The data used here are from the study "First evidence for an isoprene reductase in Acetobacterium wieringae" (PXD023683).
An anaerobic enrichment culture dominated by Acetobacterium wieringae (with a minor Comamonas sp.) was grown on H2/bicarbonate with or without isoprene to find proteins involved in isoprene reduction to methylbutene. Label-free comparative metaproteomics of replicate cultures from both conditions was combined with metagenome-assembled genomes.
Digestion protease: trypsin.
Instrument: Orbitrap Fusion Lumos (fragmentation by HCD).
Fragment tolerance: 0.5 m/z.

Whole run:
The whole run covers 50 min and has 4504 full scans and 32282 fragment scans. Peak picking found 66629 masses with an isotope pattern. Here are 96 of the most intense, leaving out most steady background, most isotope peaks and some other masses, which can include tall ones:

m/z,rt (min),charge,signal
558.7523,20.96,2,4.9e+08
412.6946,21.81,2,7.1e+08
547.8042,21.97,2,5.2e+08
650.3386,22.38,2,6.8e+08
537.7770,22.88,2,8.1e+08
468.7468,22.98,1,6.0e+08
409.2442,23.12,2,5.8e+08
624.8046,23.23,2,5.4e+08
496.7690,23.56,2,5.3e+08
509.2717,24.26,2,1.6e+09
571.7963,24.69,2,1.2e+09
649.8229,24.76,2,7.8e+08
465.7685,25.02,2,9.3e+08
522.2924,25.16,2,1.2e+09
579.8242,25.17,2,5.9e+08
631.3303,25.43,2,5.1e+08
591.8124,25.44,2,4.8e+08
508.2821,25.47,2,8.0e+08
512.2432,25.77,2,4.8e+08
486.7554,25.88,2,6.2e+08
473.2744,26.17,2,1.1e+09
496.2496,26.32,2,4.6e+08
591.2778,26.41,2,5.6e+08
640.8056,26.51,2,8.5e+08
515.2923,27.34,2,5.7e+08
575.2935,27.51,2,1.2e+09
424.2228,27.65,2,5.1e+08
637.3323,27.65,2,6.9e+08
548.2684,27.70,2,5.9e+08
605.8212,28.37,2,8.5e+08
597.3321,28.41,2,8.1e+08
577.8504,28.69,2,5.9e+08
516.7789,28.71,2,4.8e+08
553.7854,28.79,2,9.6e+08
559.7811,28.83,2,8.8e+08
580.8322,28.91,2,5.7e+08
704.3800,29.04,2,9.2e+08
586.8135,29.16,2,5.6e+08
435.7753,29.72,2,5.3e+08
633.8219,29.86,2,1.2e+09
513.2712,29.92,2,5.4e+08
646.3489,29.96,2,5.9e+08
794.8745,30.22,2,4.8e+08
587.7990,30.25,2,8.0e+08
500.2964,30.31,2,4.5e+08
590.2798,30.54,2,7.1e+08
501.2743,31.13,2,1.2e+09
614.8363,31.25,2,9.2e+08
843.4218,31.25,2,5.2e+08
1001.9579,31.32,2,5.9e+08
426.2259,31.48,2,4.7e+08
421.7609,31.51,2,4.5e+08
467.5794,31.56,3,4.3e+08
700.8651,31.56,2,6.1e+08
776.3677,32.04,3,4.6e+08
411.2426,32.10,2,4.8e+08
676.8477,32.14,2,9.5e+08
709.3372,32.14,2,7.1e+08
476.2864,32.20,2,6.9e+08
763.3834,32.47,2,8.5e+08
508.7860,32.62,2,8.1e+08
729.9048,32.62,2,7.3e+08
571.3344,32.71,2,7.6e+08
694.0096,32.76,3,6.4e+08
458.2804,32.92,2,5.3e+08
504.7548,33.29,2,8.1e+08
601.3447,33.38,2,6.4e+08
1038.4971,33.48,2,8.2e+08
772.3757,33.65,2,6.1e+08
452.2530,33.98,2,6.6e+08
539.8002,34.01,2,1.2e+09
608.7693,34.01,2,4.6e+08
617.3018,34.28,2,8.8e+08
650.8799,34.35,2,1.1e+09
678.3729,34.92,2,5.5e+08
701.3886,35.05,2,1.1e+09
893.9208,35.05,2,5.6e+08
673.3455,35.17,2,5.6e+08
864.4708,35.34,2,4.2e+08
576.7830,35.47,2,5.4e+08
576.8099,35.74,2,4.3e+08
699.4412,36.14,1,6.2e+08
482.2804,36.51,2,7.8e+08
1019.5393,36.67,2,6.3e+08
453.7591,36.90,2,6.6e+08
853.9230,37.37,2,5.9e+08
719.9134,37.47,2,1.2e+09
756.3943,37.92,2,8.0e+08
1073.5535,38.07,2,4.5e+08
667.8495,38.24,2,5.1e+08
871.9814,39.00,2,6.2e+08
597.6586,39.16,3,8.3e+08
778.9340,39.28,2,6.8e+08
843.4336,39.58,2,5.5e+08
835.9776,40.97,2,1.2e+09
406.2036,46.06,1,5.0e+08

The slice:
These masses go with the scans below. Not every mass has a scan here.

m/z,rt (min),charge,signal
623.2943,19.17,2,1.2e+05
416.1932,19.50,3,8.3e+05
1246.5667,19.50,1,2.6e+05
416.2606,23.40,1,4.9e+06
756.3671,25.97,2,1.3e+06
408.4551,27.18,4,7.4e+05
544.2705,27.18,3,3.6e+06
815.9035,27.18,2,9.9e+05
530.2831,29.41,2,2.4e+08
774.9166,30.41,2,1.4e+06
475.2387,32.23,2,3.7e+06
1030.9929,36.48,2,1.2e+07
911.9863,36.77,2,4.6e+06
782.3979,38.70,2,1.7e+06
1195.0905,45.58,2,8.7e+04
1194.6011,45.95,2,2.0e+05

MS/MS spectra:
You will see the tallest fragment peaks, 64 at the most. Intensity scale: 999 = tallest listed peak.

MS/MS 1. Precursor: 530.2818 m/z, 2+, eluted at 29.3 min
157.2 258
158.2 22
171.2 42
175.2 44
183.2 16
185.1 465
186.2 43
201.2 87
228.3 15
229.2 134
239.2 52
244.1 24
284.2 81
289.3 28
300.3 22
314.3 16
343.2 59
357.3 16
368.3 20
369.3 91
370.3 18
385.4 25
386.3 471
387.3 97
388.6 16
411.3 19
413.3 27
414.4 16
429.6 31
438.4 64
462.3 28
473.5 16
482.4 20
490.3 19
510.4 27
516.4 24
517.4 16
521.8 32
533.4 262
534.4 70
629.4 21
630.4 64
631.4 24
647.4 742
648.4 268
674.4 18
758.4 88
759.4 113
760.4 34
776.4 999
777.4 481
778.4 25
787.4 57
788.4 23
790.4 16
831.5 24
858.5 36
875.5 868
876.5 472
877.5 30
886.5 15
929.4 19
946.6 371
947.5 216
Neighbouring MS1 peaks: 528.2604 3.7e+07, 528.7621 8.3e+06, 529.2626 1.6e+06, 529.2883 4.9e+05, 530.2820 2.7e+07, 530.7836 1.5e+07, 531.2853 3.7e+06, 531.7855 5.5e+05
Best hit: LAVENFPNR - 0.50; else IAVENFPNR - 0.50
The sequence fits with Ile and with Leu.
Assigned peaks for the leading candidate:
157.2,a2+ or y1-H2O+
175.2,y1+
185.1,b2+
284.2,b3+
289.3,y2+
369.3,y3-NH3+
370.3,y3-NH3+ isotope
385.4,a4+
386.3,y3+
387.3,y3+ isotope
413.3,b4+
438.4,y7++
510.4,b5-NH3+
516.4,y4-NH3+
533.4,y4+
534.4,y4+ isotope
629.4,y5-H2O+
630.4,y5-NH3+
631.4,y5-NH3+ isotope
647.4,y5+
648.4,y5+ isotope
674.4,b6+
758.4,y6-H2O+
759.4,y6-NH3+
760.4,y6-NH3+ isotope
776.4,y6+
777.4,y6+ isotope
858.5,y7-NH3+
875.5,y7+
876.5,y7+ isotope
946.6,y8+
947.5,y8+ isotope

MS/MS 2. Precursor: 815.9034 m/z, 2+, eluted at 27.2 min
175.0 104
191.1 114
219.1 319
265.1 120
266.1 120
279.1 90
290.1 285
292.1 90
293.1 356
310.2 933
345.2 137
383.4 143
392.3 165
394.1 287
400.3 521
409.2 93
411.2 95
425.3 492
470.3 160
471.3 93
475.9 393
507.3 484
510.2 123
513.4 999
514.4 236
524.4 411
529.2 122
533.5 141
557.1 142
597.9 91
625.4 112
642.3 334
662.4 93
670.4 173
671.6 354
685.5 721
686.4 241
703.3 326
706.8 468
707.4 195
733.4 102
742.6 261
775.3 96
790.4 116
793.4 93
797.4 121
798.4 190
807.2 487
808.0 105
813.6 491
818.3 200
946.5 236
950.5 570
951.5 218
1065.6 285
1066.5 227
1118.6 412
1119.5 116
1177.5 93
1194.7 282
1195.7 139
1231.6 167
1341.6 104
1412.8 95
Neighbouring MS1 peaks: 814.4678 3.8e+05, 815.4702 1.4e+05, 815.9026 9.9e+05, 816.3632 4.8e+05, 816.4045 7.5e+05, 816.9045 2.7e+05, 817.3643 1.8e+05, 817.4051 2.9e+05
Best hit: FAAFEDHKGDIPQR - 0.99
Assigned peaks:
175.0,y1+
191.1,a2+
219.1,b2+
290.1,b3+
400.3,y3+
409.2,a4+
475.9,y8++
513.4,y4+
514.4,y4+ isotope
533.5,y9++
597.9,y10++
671.6,y11++
685.5,y6+
686.4,y6+ isotope
706.8,y12++
742.6,y13++
790.4,a7+
807.2,p-H2O++
813.6,y7+
818.3,b7+
946.5,b8+
950.5,y8+
951.5,y8+ isotope
1065.6,y9+
1066.5,y9+ isotope
1118.6,b10+
1119.5,b10+ isotope
1194.7,y10+
1195.7,y10+ isotope
1231.6,b11+
1341.6,y11+
1412.8,y12+

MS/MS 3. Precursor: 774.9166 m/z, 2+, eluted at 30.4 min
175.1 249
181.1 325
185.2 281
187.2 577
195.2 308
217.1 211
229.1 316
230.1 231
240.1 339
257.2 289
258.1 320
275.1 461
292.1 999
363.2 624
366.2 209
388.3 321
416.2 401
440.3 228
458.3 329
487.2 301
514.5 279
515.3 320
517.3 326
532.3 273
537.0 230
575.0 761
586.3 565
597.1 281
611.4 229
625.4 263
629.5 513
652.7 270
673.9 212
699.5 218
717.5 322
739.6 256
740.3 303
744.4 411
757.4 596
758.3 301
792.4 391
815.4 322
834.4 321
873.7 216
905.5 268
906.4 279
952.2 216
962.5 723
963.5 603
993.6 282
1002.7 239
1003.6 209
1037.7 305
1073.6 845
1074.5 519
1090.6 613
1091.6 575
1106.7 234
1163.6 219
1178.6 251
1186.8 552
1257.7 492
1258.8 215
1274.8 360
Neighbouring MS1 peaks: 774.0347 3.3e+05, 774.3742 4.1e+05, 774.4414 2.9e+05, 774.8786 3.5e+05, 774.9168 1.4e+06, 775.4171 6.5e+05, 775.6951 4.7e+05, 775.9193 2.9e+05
Best hit: YQALAEEKDLLQK - 0.99
Assigned peaks:
257.2,y2-H2O+
275.1,y2+
292.1,b2+
363.2,b3+
388.3,y3+
458.3,b4-H2O+
629.5,y11++
744.4,y6+
873.7,y7+
1002.7,y8+
1073.6,y9+
1074.5,y9+ isotope
1186.8,y10+
1257.7,y11+
1258.8,y11+ isotope
1274.8,b11+

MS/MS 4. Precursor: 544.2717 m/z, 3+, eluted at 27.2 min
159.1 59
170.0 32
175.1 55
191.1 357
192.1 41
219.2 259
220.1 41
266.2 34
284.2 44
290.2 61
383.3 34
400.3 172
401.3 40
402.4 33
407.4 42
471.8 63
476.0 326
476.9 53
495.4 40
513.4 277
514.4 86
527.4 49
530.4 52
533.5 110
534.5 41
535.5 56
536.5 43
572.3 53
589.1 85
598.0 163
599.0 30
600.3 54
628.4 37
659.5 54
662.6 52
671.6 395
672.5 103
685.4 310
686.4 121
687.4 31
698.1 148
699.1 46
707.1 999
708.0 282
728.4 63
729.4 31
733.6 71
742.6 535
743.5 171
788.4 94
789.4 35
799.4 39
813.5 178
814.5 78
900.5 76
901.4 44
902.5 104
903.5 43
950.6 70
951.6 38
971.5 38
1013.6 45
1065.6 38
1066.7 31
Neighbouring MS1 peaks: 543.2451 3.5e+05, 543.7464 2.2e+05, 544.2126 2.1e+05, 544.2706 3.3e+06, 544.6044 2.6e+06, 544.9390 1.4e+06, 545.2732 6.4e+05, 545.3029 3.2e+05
The same neutral mass as scan 2, in a different charge state and at about the same time. Shared peaks include that scan's y8+, y8++, y9+, y9++, y10++, y11++, y12++ and y13++.
Best hit: FAAFEDHKGDIPQR - 0.99
Assigned peaks:
175.1,y1+
191.1,a2+
219.2,b2+
290.2,b3+
383.3,y3-NH3+
400.3,y3+
401.3,y3+ isotope
407.4,y7++
476.0,y8++
513.4,y4+
514.4,y4+ isotope
533.5,y9++
589.1,y10-H2O++
598.0,y10++
628.4,y5+
671.6,y11++
685.4,y6+
686.4,y6+ isotope
698.1,y12-H2O++
707.1,y12++
742.6,y13++
813.5,y7+
814.5,y7+ isotope
950.6,y8+
951.6,y8+ isotope
1065.6,y9+
1066.7,y9+ isotope

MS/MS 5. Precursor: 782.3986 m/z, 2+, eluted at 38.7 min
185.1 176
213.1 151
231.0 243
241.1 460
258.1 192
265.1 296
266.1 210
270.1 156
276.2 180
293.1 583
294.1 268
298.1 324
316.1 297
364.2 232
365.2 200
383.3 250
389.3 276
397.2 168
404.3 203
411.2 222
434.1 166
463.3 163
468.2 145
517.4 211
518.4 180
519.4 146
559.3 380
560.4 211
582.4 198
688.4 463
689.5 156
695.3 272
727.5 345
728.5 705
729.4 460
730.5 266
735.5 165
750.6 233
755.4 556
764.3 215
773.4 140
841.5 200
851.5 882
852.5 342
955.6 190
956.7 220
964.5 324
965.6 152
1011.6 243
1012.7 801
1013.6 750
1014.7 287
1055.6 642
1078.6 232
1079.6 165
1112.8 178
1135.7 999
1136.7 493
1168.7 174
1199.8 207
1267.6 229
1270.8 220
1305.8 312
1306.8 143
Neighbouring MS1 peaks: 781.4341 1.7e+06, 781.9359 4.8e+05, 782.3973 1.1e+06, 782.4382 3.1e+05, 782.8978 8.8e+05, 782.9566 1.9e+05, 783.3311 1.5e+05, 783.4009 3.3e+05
Best hit: EEGLGNLYEGLLEK - 0.99
Assigned peaks:
241.1,b2-H2O+
258.1,y2-H2O+
276.2,y2+
298.1,b3-H2O+
316.1,b3+
389.3,y3+
411.2,b4-H2O+
468.2,b5-H2O+
559.3,y5+
582.4,b6-H2O+
688.4,y6+
689.5,y6+ isotope
773.4,p-H2O++
851.5,y7+
852.5,y7+ isotope
964.5,y8+
965.6,y8+ isotope
1078.6,y9+
1079.6,y9+ isotope
1135.7,y10+
1136.7,y10+ isotope
1305.8,y12+
1306.8,y12+ isotope

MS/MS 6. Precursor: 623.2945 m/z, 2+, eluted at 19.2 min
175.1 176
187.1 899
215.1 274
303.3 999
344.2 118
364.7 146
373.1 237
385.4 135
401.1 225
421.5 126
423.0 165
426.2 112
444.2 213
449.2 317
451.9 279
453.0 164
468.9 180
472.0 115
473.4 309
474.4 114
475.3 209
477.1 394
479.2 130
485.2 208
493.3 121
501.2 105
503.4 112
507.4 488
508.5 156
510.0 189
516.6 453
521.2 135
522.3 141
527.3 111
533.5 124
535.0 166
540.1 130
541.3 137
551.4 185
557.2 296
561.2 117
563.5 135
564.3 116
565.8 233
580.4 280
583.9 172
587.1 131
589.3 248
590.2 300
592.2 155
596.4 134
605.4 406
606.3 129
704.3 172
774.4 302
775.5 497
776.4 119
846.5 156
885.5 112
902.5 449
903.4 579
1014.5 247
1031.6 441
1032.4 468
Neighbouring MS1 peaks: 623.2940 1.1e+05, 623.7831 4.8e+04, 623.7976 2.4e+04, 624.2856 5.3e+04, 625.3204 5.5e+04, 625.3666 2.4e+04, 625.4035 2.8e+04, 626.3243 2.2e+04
Best hit: DVEGAANNGDKR - 0.99
Assigned peaks:
175.1,y1+
187.1,a2+
215.1,b2+
303.3,y2+
344.2,b3+
373.1,a4+
401.1,b4+
444.2,a5+
451.9,y9++
475.3,y4+
516.6,y10++
589.3,y5+
774.4,y7+
902.5,y9+
1014.5,y10-NH3+
1031.6,y10+

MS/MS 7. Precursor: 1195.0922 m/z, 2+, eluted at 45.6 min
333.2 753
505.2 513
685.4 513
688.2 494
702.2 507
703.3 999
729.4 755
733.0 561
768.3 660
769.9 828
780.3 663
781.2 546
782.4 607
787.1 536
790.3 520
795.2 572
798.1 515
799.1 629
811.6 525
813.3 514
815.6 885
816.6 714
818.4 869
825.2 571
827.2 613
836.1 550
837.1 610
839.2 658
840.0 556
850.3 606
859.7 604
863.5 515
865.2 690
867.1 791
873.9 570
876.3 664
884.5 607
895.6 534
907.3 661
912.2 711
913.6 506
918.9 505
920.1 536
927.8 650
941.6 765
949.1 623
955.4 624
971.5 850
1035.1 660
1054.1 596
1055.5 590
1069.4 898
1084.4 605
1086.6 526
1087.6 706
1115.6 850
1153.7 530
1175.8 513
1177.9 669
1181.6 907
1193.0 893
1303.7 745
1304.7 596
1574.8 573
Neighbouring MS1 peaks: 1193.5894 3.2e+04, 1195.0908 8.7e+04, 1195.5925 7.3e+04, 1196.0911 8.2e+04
Best hit: SGDAQDQLSAISEALSLVVENN[Deamidated]K - 0.20; else SGDAQDQLSAISEALSLVVEN[Deamidated]NK - 0.15
Positional isomers that this scan does not fully resolve.
Assigned peaks for the leading candidate:
505.2,y4+
702.2,b7+
703.3,y6+
884.5,b9-H2O+
955.4,b10-H2O+
1086.6,b11+
1087.6,y10+
1303.7,y12+
1304.7,y12+ isotope
1574.8,y15+

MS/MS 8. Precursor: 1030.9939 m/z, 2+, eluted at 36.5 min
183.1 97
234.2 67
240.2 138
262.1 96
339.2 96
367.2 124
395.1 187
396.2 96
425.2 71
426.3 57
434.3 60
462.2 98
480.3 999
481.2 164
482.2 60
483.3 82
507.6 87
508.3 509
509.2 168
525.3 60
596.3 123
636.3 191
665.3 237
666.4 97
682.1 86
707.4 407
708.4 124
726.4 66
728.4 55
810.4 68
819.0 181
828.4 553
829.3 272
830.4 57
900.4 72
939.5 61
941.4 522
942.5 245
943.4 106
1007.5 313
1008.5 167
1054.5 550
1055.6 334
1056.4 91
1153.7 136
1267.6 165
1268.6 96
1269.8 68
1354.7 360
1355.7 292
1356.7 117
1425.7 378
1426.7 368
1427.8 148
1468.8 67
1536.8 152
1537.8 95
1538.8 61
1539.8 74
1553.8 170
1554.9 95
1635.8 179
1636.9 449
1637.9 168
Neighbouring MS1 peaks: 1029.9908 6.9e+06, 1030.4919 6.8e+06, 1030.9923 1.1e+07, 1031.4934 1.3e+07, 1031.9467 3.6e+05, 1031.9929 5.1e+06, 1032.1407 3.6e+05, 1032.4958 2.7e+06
Best hit: NFYPAGDEQVLVYETTGR at M+2 - 0.30
Assigned peaks:
234.2,a2+
262.1,b2+
425.2,b3+
434.3,y4+
726.4,y6+
1468.8,a13+

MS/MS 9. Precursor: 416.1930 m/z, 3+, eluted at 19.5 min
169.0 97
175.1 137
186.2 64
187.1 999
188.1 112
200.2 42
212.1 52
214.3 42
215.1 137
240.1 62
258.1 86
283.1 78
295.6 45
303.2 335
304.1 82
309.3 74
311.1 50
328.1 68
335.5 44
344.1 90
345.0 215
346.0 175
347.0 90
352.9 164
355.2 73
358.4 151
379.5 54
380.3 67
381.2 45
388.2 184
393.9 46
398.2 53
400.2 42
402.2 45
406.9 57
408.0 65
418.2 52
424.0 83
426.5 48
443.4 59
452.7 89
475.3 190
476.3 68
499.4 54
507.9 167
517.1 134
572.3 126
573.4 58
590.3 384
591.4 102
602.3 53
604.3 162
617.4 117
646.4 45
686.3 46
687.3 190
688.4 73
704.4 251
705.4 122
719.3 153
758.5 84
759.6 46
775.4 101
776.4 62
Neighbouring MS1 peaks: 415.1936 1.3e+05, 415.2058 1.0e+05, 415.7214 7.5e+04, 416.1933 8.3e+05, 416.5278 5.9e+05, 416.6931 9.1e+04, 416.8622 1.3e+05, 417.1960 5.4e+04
Compared with scan 6, the neutral mass is about 0.98 Da heavier. Recurring here: scan 6's b2+, b3+, y1+, y2+ and y4+.
Best hit: DVEGAANN[Deamidated]GDKR - 0.95
Assigned peaks:
175.1,y1+
187.1,a2+
215.1,b2+
303.2,y2+
344.1,b3+
345.0,y10+++
352.9,y6++
388.2,y7++
400.2,y3-H2O+
418.2,y3+
424.0,y8++
475.3,y4+
476.3,y4+ isotope
507.9,y10-H2O++
572.3,y5-H2O+
573.4,y5-H2O+ isotope
590.3,y5+
591.4,y5+ isotope
686.3,y6-H2O+
687.3,y6-NH3+
688.4,y6-NH3+ isotope
704.4,y6+
705.4,y6+ isotope
775.4,y7+
776.4,y7+ isotope

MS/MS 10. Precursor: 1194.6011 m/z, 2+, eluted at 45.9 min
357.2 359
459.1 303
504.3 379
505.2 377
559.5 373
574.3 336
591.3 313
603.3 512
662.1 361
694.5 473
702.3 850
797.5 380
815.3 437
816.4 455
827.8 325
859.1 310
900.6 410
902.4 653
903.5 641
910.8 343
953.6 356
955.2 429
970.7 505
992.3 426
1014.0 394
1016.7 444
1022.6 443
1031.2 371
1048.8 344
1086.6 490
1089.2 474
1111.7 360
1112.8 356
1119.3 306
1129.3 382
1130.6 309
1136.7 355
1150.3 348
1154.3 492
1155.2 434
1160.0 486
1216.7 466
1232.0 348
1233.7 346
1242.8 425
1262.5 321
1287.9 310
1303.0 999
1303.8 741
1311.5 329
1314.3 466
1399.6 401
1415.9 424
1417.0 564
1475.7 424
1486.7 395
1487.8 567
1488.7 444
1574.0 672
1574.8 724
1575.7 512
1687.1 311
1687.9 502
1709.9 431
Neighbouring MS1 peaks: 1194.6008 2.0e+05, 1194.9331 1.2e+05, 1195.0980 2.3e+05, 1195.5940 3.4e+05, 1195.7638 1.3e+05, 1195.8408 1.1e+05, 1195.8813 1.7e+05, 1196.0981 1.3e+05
Best hit: SGDAQDQLSAISEALSLVVENNK - 0.99
Assigned peaks:
357.2,y3-H2O+
459.1,b5+
504.3,y4+
574.3,b6+
603.3,y5+
702.3,b7+ or y6+
815.3,b8+ or y7+
902.4,b9+ or y8+
1086.6,b11+ or y10+
1303.0,y12+
1303.8,y12+ isotope
1415.9,y13+
1486.7,b15+ or y14+
1574.0,y15+
1574.8,y15+ isotope
1687.1,y16+

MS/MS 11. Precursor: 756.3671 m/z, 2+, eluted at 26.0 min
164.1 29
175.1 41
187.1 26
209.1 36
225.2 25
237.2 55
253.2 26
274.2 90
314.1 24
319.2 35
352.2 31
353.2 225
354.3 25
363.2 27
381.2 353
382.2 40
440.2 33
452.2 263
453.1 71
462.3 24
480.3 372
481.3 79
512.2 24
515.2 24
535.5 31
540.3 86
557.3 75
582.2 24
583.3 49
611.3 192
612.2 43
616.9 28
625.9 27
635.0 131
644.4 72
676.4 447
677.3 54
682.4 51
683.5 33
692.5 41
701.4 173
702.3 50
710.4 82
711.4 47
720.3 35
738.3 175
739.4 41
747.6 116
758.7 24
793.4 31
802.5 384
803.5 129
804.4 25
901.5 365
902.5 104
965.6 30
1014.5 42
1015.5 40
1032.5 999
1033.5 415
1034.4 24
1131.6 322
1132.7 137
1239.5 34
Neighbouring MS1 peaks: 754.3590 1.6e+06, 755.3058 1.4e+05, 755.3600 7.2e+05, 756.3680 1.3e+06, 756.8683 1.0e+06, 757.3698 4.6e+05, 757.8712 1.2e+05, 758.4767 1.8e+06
Best hit: AGDHVMVTGSPGEVR - 0.99
Assigned peaks:
175.1,y1+
274.2,y2+
353.2,a4+
363.2,b4-H2O+
381.2,b4+
382.2,b4+ isotope
452.2,a5+
462.3,b5-H2O+
480.3,b5+
481.3,b5+ isotope
540.3,y5-NH3+
557.3,y5+
583.3,a6+
611.3,b6+
612.2,b6+ isotope
635.0,y12++
644.4,y6+
682.4,a7+
701.4,y7+
702.3,y7+ isotope
710.4,b7+
711.4,b7+ isotope
747.6,p-H2O++
793.4,b8-H2O+
802.5,y8+
803.5,y8+ isotope
901.5,y9+
902.5,y9+ isotope
1014.5,y10-H2O+
1032.5,y10+
1033.5,y10+ isotope
1131.6,y11+
1132.7,y11+ isotope

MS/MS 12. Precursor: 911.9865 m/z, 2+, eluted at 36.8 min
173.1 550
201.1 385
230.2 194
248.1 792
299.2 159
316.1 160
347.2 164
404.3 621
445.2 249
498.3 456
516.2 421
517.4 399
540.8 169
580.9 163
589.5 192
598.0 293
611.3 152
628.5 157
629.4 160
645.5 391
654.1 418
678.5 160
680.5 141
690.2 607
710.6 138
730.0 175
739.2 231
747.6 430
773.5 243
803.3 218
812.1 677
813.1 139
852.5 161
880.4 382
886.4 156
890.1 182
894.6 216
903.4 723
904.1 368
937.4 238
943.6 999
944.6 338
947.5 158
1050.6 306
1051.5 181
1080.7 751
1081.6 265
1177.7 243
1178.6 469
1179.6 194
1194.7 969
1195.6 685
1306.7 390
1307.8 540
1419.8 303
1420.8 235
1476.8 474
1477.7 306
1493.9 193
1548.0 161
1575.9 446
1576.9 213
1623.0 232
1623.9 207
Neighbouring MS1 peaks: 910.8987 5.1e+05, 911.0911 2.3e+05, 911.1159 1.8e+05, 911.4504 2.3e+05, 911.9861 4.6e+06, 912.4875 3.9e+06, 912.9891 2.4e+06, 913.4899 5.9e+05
Best hit: TVEDAINHGLQQLGVTK - 0.99
Assigned peaks:
173.1,a2+
201.1,b2+
230.2,y2-H2O+
248.1,y2+
347.2,y3+
404.3,y4+
445.2,b4+
498.3,b5-H2O+
516.2,b5+
540.8,y10++
598.0,y11++
611.3,b6-H2O+
628.5,y6-NH3+
629.4,b6+
645.5,y6+
654.1,b12++ or y12++
690.2,y13++
710.6,b13++
747.6,y14++
773.5,y7+
812.1,y15++
852.5,a8+ or y16-H2O++
880.4,b8+
903.4,p-H2O++
937.4,b9+
943.6,y9+
944.6,y9+ isotope
1050.6,b10+
1051.5,b10+ isotope
1080.7,y10+
1081.6,y10+ isotope
1177.7,y11-NH3+
1178.6,b11+
1179.6,b11+ isotope
1194.7,y11+
1195.6,y11+ isotope
1306.7,b12+
1307.8,y12+
1419.8,b13+
1420.8,b13+ isotope
1476.8,b14+
1477.7,b14+ isotope
1493.9,y14+
1575.9,b15+
1576.9,b15+ isotope
1623.0,y15+
1623.9,y15+ isotope

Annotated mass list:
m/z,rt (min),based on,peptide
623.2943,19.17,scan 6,DVEGAANNGDKR
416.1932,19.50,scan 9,DVEGAANN[Deamidated]GDKR
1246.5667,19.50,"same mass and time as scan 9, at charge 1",DVEGAANN[Deamidated]GDKR
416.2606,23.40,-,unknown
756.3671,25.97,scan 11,AGDHVMVTGSPGEVR
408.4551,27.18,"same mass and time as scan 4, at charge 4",FAAFEDHKGDIPQR
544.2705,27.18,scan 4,FAAFEDHKGDIPQR
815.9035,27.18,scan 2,FAAFEDHKGDIPQR
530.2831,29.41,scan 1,LAVENFPNR (I or L uncertain)
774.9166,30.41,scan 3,YQALAEEKDLLQK
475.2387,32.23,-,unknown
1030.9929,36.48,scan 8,NFYPAGDEQVLVYETTGR at M+2 (only a guess)
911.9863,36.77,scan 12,TVEDAINHGLQQLGVTK
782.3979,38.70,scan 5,EEGLGNLYEGLLEK
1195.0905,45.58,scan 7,SGDAQDQLSAISEALSLVVENN[Deamidated]K (only a guess)
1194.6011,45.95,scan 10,SGDAQDQLSAISEALSLVVENNK